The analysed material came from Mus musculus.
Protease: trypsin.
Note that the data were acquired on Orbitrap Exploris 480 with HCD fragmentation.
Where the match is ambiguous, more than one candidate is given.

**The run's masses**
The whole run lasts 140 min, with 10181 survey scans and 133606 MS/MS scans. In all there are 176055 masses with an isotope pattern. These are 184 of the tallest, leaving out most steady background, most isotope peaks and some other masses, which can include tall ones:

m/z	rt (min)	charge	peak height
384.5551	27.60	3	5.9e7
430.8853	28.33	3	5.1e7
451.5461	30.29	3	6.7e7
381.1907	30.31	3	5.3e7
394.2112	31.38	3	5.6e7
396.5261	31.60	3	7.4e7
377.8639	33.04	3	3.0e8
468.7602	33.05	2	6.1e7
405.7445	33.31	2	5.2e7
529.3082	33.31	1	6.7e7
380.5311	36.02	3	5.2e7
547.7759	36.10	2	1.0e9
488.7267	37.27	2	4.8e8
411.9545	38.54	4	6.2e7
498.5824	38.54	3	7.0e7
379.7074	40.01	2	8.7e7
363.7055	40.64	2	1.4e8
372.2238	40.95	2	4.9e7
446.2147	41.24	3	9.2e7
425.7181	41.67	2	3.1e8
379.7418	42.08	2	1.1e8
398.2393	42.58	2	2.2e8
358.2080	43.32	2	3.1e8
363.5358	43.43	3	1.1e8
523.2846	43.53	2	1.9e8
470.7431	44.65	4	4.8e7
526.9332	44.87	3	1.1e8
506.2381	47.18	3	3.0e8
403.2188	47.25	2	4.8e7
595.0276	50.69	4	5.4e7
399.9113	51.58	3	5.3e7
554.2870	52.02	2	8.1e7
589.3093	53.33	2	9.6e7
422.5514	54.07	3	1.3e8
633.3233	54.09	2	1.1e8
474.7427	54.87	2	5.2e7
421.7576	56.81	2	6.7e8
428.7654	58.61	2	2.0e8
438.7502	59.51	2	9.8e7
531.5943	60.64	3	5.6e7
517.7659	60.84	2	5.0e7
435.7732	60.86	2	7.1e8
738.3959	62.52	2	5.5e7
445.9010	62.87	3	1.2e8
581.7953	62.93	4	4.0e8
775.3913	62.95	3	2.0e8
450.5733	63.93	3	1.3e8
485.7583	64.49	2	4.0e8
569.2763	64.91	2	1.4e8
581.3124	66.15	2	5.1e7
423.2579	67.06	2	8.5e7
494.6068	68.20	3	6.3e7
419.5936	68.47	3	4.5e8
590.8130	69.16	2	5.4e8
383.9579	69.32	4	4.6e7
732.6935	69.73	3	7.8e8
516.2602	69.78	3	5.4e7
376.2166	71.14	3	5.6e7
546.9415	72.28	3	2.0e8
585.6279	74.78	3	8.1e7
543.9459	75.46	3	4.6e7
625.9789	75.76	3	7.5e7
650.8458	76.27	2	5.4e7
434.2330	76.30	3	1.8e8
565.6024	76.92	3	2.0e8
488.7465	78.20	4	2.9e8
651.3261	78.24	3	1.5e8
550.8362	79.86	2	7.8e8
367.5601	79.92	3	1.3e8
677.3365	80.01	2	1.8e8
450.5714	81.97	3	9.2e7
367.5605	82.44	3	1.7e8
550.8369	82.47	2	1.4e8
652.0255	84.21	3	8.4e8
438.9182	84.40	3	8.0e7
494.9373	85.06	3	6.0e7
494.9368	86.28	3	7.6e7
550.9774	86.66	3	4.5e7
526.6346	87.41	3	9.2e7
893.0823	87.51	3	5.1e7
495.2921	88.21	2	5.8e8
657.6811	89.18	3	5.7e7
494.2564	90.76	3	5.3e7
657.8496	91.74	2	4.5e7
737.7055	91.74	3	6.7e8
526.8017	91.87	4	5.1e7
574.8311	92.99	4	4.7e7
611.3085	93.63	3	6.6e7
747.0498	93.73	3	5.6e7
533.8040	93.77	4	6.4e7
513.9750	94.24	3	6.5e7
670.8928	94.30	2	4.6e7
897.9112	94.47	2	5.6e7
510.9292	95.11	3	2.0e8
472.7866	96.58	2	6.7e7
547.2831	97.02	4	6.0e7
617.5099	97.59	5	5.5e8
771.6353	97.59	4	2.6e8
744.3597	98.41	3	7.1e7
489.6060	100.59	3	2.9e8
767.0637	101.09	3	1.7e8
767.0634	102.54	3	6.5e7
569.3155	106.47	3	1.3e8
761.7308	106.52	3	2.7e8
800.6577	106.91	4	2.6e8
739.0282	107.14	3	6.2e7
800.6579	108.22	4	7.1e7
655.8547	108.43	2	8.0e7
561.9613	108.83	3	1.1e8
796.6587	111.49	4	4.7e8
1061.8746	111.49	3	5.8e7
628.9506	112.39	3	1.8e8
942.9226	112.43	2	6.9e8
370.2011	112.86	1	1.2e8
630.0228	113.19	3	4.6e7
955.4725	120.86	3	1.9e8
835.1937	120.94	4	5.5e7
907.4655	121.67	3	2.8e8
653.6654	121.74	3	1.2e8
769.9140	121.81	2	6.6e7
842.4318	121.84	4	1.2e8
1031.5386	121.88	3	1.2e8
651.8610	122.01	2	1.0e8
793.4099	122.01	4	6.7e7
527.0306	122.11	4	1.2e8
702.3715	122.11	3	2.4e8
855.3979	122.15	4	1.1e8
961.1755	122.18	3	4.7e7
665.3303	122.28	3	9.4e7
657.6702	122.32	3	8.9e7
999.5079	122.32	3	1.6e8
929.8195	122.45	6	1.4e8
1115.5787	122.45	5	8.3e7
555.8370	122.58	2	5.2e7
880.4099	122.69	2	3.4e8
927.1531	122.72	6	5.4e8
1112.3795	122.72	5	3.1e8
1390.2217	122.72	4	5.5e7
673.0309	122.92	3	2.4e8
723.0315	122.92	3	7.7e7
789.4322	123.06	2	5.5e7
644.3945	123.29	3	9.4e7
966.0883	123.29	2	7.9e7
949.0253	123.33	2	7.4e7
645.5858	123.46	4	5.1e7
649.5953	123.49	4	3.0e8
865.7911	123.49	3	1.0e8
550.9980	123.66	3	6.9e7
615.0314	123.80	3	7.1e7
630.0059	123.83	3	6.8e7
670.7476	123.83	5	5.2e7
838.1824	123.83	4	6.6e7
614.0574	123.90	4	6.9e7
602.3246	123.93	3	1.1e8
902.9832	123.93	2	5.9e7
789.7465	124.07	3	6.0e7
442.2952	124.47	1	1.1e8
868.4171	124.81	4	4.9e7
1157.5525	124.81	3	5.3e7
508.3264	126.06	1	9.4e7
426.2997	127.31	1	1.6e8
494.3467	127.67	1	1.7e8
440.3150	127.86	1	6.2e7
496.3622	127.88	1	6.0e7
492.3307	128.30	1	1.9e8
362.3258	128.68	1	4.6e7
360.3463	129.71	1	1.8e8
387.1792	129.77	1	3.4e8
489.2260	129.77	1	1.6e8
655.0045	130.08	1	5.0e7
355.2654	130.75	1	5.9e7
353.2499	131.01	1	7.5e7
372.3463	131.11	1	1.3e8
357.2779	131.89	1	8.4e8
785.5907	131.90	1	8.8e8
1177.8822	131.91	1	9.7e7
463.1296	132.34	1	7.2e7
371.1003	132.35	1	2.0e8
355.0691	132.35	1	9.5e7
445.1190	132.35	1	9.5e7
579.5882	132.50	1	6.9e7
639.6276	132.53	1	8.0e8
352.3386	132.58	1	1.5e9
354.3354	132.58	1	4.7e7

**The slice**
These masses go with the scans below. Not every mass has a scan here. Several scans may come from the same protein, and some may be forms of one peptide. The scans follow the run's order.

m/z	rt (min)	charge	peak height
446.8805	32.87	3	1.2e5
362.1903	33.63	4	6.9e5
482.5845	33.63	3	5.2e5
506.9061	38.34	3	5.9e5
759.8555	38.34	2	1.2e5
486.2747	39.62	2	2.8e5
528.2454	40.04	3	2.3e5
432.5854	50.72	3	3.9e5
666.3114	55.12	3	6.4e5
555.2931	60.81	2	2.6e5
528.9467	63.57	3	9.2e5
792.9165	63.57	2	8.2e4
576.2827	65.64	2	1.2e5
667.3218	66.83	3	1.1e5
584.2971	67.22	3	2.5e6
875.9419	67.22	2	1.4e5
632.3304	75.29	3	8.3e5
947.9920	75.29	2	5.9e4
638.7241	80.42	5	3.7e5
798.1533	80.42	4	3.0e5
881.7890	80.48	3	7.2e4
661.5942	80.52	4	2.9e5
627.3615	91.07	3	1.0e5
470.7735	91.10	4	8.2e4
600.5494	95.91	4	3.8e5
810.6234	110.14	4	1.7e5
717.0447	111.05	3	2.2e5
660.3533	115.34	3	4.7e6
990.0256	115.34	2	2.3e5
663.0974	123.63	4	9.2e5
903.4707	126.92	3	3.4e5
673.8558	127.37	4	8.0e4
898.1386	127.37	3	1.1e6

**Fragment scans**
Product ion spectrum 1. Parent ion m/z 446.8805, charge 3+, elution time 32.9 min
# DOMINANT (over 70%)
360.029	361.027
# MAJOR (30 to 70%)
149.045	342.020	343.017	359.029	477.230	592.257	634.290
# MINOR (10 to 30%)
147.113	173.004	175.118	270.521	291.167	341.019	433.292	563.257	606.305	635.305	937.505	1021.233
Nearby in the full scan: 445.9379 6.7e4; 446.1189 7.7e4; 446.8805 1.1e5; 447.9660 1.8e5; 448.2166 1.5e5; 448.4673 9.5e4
Proposed peptide: QRDYALDGESGK
Estimated confidence: 99%
Labelled peaks:
147.11	y1
291.17	y3
477.23	y5
563.26	b4
592.26	y6
634.29	b5

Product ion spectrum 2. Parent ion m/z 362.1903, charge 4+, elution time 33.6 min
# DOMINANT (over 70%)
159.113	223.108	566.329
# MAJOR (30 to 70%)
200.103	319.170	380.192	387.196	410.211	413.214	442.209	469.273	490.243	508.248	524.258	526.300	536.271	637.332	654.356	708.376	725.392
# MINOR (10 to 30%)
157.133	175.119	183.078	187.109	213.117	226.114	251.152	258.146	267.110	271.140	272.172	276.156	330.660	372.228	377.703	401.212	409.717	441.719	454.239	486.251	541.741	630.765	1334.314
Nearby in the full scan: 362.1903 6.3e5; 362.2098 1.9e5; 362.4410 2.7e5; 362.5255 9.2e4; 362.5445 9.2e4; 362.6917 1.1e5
Proposed peptide: SYKENVAQLHEK
Estimated confidence: 99%
Labelled peaks:
223.11	a2
258.15	y2-H2O
276.16	y2
319.17	y5-NH3++
380.19	internal LHE
413.21	y3
508.25	b4
526.30	y4
637.33	y5-NH3
654.36	y5
708.38	y6-NH3
725.39	y6

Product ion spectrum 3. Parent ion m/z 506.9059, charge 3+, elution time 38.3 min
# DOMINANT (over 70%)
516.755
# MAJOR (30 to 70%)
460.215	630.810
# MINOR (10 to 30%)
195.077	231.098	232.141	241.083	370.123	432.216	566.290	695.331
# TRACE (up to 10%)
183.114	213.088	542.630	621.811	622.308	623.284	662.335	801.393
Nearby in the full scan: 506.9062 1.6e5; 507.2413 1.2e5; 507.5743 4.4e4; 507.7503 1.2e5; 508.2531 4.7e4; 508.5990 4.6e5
Proposed peptide: EEEVLSREDAEGR
Estimated confidence: 99%
Labelled peaks:
231.10	a2
232.14	y2
241.08	b2-H2O
370.12	b3-H2O
432.22	y4
460.22	y8++
516.76	y9++
566.29	y10++
621.81	y11-H2O++
622.31	y11-H2O++ M+1
630.81	y11++
695.33	y12++

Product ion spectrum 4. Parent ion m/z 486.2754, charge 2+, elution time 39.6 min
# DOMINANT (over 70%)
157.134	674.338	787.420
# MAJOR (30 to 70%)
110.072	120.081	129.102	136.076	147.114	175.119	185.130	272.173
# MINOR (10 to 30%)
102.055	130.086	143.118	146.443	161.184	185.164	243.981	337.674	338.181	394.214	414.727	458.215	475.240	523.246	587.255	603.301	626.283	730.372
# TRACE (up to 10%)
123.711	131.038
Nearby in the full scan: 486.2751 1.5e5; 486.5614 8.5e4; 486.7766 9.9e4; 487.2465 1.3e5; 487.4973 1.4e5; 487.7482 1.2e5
Proposed peptide: ALLAQHYR
Estimated confidence: 99%
Labelled peaks:
110.07	imm(H)
136.08	imm(Y)
157.13	a2
175.12	y1
185.13	b2
337.67	y5++
338.18	y2
394.21	y6++
458.22	y3-NH3
475.24	y3
603.30	y4
674.34	y5
787.42	y6

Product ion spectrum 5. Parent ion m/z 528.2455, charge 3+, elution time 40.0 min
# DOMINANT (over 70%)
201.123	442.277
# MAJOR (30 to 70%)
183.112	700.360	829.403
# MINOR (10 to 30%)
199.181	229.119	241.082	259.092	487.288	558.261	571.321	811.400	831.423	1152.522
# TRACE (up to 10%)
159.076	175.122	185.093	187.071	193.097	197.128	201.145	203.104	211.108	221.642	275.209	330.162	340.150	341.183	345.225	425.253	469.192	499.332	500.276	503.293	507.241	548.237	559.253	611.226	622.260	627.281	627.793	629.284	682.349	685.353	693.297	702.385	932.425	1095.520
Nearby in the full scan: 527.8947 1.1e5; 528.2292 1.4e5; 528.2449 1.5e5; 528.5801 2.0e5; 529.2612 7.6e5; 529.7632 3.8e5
Proposed peptide: DLTTGYDDSQPDKK
Estimated confidence: 99%
Labelled peaks:
201.12	a2
211.11	b2-H2O
229.12	b2
275.21	y2
330.16	b3
341.18	internal PDK
487.29	y4
627.28	y11++
685.35	y6-NH3
702.39	y6
932.43	y8
1152.52	y10

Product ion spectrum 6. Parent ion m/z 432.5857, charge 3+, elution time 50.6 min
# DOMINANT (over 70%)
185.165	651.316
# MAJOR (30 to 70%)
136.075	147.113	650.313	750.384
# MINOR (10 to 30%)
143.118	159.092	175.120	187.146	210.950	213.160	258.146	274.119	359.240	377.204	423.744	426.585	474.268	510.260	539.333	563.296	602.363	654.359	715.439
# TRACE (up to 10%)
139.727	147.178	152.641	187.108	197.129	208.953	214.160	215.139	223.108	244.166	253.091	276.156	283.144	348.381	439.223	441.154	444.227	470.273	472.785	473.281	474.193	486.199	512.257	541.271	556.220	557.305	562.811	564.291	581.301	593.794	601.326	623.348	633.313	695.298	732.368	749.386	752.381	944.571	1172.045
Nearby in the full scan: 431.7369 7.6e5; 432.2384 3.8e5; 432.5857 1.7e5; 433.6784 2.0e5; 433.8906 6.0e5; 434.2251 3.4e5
Proposed peptide: HTLTQIKDAIR
Estimated confidence: 99%
Labelled peaks:
175.12	y1
359.24	y3
426.59	prec-H2O+++
472.79	y8++
474.27	y4
563.30	b5-H2O
581.30	b5
602.36	y5
715.44	y6
944.57	y8

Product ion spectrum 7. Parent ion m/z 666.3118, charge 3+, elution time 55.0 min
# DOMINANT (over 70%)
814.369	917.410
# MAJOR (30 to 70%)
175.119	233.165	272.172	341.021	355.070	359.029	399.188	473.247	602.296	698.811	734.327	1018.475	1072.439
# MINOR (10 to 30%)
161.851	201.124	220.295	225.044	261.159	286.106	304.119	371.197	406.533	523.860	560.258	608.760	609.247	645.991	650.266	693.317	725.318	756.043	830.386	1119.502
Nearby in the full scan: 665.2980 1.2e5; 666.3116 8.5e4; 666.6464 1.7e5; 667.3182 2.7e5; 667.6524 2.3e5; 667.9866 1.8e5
Proposed peptide: ESSLLAYNTTSHTDQSSR
Estimated confidence: 99%
Labelled peaks:
175.12	y1
286.11	b3-H2O
304.12	b3
399.19	b4-H2O
560.26	y10++
608.76	y11-NH3++
693.32	y6
698.81	y12++
725.32	y13-H2O++
734.33	y13++
830.39	y7
917.41	y8
1018.48	y9
1119.50	y10

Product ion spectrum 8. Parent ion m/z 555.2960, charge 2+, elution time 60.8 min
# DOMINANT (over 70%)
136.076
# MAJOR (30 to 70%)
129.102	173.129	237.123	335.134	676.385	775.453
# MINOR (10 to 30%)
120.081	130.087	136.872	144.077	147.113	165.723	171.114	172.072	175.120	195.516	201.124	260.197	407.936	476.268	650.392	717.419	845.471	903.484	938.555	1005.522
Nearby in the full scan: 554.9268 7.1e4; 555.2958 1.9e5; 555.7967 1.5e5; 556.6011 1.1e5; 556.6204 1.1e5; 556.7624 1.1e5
Proposed peptide: NGYVTVSEIK
Estimated confidence: 99%
Labelled peaks:
129.10	y1-H2O
130.09	y1-NH3
136.08	imm(Y)
144.08	a2
147.11	y1
172.07	b2
173.13	internal VT-CO
201.12	internal VT
260.20	y2
335.13	b3
476.27	y4
676.39	y6
775.45	y7

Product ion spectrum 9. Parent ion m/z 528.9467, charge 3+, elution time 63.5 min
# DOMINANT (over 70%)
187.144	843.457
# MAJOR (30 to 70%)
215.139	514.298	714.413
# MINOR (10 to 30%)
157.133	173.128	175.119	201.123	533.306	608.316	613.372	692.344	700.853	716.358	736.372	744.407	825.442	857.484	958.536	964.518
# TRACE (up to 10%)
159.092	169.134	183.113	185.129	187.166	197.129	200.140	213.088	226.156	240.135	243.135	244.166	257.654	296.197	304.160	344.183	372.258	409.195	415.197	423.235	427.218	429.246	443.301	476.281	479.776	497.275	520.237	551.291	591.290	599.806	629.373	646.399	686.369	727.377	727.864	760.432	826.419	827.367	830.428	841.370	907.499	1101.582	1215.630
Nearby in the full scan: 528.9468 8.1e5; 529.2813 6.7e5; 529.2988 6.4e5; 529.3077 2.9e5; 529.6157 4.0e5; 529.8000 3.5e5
Proposed peptide: LAGQNHGFNLGTTVR
Estimated confidence: 99%
Labelled peaks:
157.13	a2
175.12	y1
185.13	b2
476.28	y4
533.31	y5
551.29	y10++
599.81	y11-NH3++
608.32	y11++
629.37	y6-NH3
646.40	y6
692.34	y13-NH3++
700.85	y13++
727.38	y14-H2O++
727.86	y14-NH3++
736.37	y14++
760.43	y7
907.50	y8
964.52	y9
1101.58	y10
1215.63	y11
Likely co-fragmented peptide: VTLDWAKPK [z=2] - b2 201.12, y2 244.17, y3 372.26, y4 443.30, y6 744.41, y7 857.48, y8 958.54

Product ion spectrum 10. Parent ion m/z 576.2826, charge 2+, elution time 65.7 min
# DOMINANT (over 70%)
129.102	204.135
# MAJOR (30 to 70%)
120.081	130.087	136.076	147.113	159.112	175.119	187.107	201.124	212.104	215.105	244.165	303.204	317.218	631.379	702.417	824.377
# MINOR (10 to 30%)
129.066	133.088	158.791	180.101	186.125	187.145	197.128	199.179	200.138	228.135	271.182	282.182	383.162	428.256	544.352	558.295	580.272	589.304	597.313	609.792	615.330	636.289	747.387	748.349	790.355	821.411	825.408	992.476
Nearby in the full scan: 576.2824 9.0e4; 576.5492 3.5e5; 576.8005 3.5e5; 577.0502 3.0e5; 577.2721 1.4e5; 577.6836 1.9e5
Proposed peptide: unassigned

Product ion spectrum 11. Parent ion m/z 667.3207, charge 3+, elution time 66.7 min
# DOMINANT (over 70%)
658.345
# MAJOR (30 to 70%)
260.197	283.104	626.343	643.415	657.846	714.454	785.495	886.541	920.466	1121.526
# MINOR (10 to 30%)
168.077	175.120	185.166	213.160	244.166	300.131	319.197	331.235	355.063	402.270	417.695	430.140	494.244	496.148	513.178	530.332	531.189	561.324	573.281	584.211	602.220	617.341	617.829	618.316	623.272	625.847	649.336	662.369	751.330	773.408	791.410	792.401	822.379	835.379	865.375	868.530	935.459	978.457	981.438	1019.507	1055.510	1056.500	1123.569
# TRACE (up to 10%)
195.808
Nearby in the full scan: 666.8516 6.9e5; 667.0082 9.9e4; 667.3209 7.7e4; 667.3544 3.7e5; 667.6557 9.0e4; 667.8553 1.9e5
Proposed peptide: HVQEEQTEVEETIEATK
Estimated confidence: 99%
Labelled peaks:
319.20	y3
417.70	b7-H2O++
494.24	b4
561.32	y5
623.27	b5
662.37	y6
751.33	b6
773.41	y7-H2O
791.41	y7
920.47	y8
981.44	b8
1019.51	y9

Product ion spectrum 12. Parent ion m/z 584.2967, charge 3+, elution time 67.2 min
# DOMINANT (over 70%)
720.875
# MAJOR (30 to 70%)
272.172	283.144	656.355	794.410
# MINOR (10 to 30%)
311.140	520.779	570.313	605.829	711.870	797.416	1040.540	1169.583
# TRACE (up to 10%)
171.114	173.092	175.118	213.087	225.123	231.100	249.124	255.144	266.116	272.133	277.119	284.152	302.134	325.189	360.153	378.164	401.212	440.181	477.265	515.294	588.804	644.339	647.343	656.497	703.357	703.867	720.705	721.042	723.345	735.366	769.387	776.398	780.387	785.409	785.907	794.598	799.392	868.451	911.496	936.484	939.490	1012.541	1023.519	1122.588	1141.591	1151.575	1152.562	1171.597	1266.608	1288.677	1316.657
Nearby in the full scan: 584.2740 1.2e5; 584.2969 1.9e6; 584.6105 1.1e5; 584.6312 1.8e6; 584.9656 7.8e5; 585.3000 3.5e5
Proposed peptide: YFETAVSRPGLEEPR
Estimated confidence: 99%
Labelled peaks:
171.11	internal AV
173.09	internal TA
175.12	y1
213.09	internal ET-H2O
231.10	internal ET
249.12	internal FE-CO
255.14	y2-NH3
272.17	y2
277.12	internal FE
283.14	a2
302.13	internal ETA
311.14	b2
360.15	internal FET-H2O
378.16	internal FET
401.21	y3
440.18	b3
477.27	y8++
520.78	y9++
570.31	y10++
605.83	y11++
647.34	y12-H2O++
656.36	y12++
711.87	y13-H2O++
720.88	y13++
780.39	y7-NH3
785.41	y14-H2O++
785.91	y14-H2O++ M+1
794.41	y14++
797.42	y7
936.48	y8-NH3
1023.52	y9-NH3
1040.54	y9
1122.59	y10-NH3

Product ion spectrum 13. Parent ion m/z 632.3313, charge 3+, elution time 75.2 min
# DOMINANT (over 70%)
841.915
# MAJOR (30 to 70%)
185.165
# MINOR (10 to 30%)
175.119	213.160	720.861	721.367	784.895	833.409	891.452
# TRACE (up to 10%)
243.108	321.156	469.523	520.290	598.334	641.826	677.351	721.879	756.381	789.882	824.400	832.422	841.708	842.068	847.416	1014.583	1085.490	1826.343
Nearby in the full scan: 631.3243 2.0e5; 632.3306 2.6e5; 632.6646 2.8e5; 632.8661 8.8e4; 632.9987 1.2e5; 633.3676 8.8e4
Proposed peptide: LVNGASANEGRVEIFYR
Estimated confidence: 99%
Labelled peaks:
175.12	y1
185.17	a2
213.16	b2
243.11	internal NGA
321.16	y2-NH3
520.29	y8++
598.33	y4
641.83	y10++
677.35	y11++
720.86	y12++
721.37	y12++ M+1
756.38	y13++
784.90	y14++
833.41	y15-NH3++
841.92	y15++
891.45	y16++

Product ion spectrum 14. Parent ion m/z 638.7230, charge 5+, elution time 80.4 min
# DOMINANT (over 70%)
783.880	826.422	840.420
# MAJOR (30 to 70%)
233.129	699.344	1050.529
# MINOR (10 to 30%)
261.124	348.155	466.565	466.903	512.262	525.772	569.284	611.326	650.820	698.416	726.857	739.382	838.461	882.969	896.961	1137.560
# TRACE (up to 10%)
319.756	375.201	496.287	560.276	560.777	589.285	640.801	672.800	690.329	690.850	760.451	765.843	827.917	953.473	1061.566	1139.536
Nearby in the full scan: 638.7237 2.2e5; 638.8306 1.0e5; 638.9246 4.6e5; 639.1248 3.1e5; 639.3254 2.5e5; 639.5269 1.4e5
Proposed peptide: RPEIPTEQSREENLIPYSPDVQVHAER
Estimated confidence: 99%
Labelled peaks:
233.13	internal PY-CO
261.12	internal PY
348.16	internal PYS
375.20	y3
466.57	y12+++
466.90	y12+++ M+1
496.29	b4
512.26	y4
525.77	y9++
560.28	y10-H2O++
560.78	y10-NH3++
569.28	y10++
611.33	y5
650.82	y11++
690.33	y12-H2O++
699.34	y12++
726.86	b12++
739.38	y6
783.88	b13++
838.46	y7
840.42	b14++
896.96	b15++
953.47	y8
1050.53	y9
1137.56	y10

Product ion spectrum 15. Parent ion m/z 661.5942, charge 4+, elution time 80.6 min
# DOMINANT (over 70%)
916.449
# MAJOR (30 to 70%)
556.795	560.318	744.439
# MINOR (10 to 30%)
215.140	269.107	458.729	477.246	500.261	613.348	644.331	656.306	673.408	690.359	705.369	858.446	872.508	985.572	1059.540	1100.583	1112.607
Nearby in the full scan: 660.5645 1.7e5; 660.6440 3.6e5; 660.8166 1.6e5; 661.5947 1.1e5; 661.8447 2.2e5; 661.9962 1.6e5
Proposed peptide: THVHIGEGPAIISNSTIPENVTSGGR
Estimated confidence: 90%
Labelled peaks:
215.14	internal TI
458.73	y9++
477.25	y5
500.26	b10++
556.80	b11++
613.35	b12++
690.36	y7
705.37	b14-NH3++
858.45	y17++
916.45	y9
1112.61	b11

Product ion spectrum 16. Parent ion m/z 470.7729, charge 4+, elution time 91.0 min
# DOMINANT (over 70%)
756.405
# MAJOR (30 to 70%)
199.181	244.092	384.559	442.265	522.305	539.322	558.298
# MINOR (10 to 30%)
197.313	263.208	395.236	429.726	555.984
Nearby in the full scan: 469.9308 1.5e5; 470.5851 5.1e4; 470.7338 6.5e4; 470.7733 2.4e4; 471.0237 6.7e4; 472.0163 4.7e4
Proposed peptide: KDVIPVHYYLIPPPTK
Estimated confidence: 90%
Labelled peaks:
395.24	b7++
442.27	y4
539.32	y5
558.30	b9++

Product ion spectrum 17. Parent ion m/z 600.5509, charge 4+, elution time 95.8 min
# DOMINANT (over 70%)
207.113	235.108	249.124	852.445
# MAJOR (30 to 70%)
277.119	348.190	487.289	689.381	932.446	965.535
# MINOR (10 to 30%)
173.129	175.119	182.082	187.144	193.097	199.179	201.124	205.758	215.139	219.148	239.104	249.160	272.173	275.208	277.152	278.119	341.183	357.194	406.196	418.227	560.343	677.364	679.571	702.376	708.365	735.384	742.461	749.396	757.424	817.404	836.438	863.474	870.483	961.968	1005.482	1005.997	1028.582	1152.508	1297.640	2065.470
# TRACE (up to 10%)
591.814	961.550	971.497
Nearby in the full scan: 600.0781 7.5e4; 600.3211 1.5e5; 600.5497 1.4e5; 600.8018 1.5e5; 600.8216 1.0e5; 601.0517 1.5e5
Compared with scan 5, the neutral mass is about 816.46 Da heavier. The peaks in common include scan 5's y2, y4, y6, y8 and y10.
Proposed peptide: FEISAIRDLTTGYDDSQPDKK
Estimated confidence: 90%
Labelled peaks:
249.12	a2
275.21	y2
277.12	b2
341.18	internal PDK
487.29	y4
702.38	y6
708.37	y19+++
817.40	y7
932.45	y8
961.97	y17++
1005.48	b18++
1152.51	y10

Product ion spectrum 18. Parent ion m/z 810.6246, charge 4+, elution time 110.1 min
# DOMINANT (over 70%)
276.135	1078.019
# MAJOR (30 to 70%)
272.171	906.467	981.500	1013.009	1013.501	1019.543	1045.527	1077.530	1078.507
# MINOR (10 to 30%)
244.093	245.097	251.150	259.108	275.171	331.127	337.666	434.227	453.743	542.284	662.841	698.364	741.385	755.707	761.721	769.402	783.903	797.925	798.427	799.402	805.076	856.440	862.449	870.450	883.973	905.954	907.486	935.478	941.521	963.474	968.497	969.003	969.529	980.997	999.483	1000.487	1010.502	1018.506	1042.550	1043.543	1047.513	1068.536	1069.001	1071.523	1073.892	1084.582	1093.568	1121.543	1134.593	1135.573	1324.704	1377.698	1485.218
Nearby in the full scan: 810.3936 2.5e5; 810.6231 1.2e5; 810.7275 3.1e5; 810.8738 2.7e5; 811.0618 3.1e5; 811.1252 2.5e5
Proposed peptide: ATGGGYESDDAYQNSELSFLDIHNIHVMR
Estimated confidence: 90%
Labelled peaks:
453.74	y7++
542.28	y4
741.39	y12++
769.40	y6
797.93	y13++
798.43	y13++ M+1
862.45	y14++
905.95	y15++
906.47	y7
1018.51	y17-NH3++
1019.54	y8
1134.59	y9
1135.57	y19-NH3++
1377.70	y11-NH3

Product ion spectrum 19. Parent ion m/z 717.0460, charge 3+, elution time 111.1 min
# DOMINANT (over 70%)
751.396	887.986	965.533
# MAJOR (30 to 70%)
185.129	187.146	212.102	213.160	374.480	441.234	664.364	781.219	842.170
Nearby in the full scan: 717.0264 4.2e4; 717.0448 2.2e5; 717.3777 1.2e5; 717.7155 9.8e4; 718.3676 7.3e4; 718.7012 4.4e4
Proposed peptide: YPNPEEGKGVLTLSFALADK
Estimated confidence: 60%
Labelled peaks:
185.13	internal AL
212.10	internal PN
213.16	internal VL
664.36	y6
751.40	y7
887.99	y17++
965.53	y9

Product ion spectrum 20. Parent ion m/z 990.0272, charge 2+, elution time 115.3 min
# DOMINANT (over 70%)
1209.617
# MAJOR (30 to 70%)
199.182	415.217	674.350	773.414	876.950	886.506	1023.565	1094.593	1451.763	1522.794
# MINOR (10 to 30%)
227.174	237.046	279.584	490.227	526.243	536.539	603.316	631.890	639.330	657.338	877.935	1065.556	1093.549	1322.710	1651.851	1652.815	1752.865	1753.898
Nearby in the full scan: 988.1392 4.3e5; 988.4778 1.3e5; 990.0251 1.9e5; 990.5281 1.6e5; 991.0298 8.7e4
Proposed peptide: ILTEAEIDAHLVALAERD
Estimated confidence: 99%
Labelled peaks:
199.18	a2
227.17	b2
415.22	internal LTEA
490.23	y4
603.32	y5
639.33	b6-H2O
657.34	b6
674.35	y6
773.41	y7
876.95	y16++
886.51	y8
1023.57	y9
1065.56	a10
1093.55	b10
1094.59	y10
1209.62	y11
1322.71	y12
1451.76	y13
1522.79	y14
1651.85	y15
1752.87	y16

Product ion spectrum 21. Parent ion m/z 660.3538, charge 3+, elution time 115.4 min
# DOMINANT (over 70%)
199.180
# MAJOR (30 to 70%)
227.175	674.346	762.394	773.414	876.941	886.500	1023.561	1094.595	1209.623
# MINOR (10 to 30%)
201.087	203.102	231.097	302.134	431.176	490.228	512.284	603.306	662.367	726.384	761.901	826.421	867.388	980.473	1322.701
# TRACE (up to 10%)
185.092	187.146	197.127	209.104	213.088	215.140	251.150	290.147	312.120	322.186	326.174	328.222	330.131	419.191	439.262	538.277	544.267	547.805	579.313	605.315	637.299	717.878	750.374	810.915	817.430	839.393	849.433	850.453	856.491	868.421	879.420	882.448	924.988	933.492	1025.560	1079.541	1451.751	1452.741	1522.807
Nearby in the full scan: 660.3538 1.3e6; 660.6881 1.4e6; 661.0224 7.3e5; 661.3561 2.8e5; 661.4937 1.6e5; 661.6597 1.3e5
The same neutral mass as scan 20, in a different charge state and at about the same time. The peaks in common include that scan's y8, y9, y10, y11, y12, y13, y14 and y16++.
Proposed peptide: ILTEAEIDAHLVALAERD
Estimated confidence: 99%
Labelled peaks:
187.15	internal LT-CO
197.13	internal LT-H2O
199.18	a2
201.09	internal EA
203.10	internal TE-CO
209.10	internal AH
213.09	internal TE-H2O
215.14	internal LT
227.18	b2
231.10	internal TE
251.15	internal HL
290.15	y2
302.13	internal TEA
312.12	internal EAE-H2O
322.19	internal AHL
328.22	b3
330.13	internal EAE
419.19	y3
431.18	internal TEAE
439.26	b4-H2O
490.23	y4
512.28	y9++
538.28	b10-H2O++
547.81	y10++
603.31	y5
605.32	y11++
674.35	y6
717.88	y13-NH3++
726.38	y13++
761.90	y14++
773.41	y7
826.42	y15++
868.42	y16-NH3++
876.94	y16++
886.50	y8
933.49	y17++
1023.56	y9
1094.60	y10
1209.62	y11
1322.70	y12
1451.75	y13
1522.81	y14

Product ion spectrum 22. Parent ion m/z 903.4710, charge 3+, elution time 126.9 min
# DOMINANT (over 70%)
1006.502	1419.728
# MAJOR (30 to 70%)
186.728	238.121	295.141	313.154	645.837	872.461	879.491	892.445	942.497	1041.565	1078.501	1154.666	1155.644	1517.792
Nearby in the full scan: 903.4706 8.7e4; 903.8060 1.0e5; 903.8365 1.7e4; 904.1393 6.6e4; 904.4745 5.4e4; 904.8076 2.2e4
Proposed peptide: GPGTSFEFALAIVEALVGKDM[+15.9949]ANQVK
Estimated confidence: 60%
Labelled peaks:
295.14	b4-H2O
313.15	b4
1006.50	y9
1041.57	y10-CH4SO
1078.50	b11
1419.73	b14
1517.79	y14

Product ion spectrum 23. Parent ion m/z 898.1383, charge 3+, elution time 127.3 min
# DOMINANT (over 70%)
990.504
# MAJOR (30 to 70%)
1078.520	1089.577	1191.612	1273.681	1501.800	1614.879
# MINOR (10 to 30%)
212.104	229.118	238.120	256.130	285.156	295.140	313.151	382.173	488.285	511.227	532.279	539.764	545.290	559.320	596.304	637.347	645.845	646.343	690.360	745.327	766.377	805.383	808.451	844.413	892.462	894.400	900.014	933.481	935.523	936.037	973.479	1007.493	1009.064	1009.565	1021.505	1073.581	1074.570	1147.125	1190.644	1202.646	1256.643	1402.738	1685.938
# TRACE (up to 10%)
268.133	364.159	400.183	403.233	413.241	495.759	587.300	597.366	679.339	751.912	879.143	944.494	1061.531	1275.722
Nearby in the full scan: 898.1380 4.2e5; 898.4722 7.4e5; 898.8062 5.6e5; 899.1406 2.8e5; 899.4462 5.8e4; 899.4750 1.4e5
Proposed peptide: GPGTSFEFALAIVEALVGKDMANQVK
Estimated confidence: 99%
Labelled peaks:
212.10	b3
229.12	internal VE
238.12	internal PGT-H2O
256.13	internal PGT
285.16	a4
295.14	b4-H2O
313.15	b4
382.17	b5-H2O
400.18	b5
403.23	internal FALA
413.24	internal AIVE
488.29	y4
495.76	y9++
545.29	y10++
559.32	y5
637.35	y12++
690.36	y6
805.38	y7
892.46	prec-NH3+++
894.40	b9
900.01	y17++
933.48	y8
935.52	y18++
973.48	y9-NH3
990.50	y9
1007.49	b10
1009.06	y19++
1009.57	y19++ M+1
1073.58	y20++
1078.52	b11
1089.58	y10
1147.13	y21++
1190.64	y22++
1191.61	b12
1202.65	y11
1256.64	y12-NH3
1273.68	y12
1402.74	y13
1501.80	y14
1614.88	y15
1685.94	y16

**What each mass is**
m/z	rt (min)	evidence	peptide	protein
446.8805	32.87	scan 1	QRDYALDGESGK	Srp68
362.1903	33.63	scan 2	SYKENVAQLHEK	Gbp7
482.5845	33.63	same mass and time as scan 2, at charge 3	SYKENVAQLHEK	Gbp7
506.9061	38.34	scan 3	EEEVLSREDAEGR	Nefl
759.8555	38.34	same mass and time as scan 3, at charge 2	EEEVLSREDAEGR	Nefl
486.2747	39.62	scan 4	ALLAQHYR	Uap1l1
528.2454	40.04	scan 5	DLTTGYDDSQPDKK	Pgm2
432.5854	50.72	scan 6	HTLTQIKDAIR	Cct6a
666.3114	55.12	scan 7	ESSLLAYNTTSHTDQSSR	Fli1
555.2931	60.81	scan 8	NGYVTVSEIK	Snf8
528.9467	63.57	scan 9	LAGQNHGFNLGTTVR	Gbp7
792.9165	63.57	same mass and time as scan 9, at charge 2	LAGQNHGFNLGTTVR	Gbp7
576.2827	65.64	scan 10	unknown	-
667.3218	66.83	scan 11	HVQEEQTEVEETIEATK	Nefl
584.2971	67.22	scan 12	YFETAVSRPGLEEPR	H2-D1
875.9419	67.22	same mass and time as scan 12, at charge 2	YFETAVSRPGLEEPR	H2-D1
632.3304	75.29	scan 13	LVNGASANEGRVEIFYR	Lgals3bp
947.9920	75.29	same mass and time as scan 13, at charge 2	LVNGASANEGRVEIFYR	Lgals3bp
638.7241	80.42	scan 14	RPEIPTEQSREENLIPYSPDVQVHAER	Emc1
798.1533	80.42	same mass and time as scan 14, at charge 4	RPEIPTEQSREENLIPYSPDVQVHAER	Emc1
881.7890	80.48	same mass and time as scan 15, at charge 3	THVHIGEGPAIISNSTIPENVTSGGR	Tbc1d4
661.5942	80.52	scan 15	THVHIGEGPAIISNSTIPENVTSGGR	Tbc1d4
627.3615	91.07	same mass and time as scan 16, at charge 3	KDVIPVHYYLIPPPTK	Tpp2
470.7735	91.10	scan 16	KDVIPVHYYLIPPPTK	Tpp2
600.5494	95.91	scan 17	FEISAIRDLTTGYDDSQPDKK	Pgm2
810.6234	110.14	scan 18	ATGGGYESDDAYQNSELSFLDIHNIHVMR	Mtm1
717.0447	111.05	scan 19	YPNPEEGKGVLTLSFALADK (uncertain)	Pgm2, if the peptide is right
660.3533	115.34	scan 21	ILTEAEIDAHLVALAERD	Psma6
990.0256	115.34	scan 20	ILTEAEIDAHLVALAERD	Psma6
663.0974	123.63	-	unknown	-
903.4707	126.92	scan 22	GPGTSFEFALAIVEALVGKDM[+15.9949]ANQVK (uncertain)	Park7, if the peptide is right
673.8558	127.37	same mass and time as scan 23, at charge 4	GPGTSFEFALAIVEALVGKDMANQVK	Park7
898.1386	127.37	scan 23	GPGTSFEFALAIVEALVGKDMANQVK	Park7

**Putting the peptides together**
- Scans 2 and 9: 2 peptides of Guanylate-binding protein 7 (Gbp7, Q91Z40). These scans cover residues 58-72 and 522-533 of its 638 residues.
- Scans 3 and 11: 2 peptides of Neurofilament light polypeptide (Nefl, P08551). These scans cover residues 179-191 and 447-463 of its 543 residues.
- Scans 5 and 17: 2 peptides of Phosphopentomutase (Pgm2, Q7TSV4). These scans cover residues 521-541 of its 620 residues. Scan 19 may belong here too.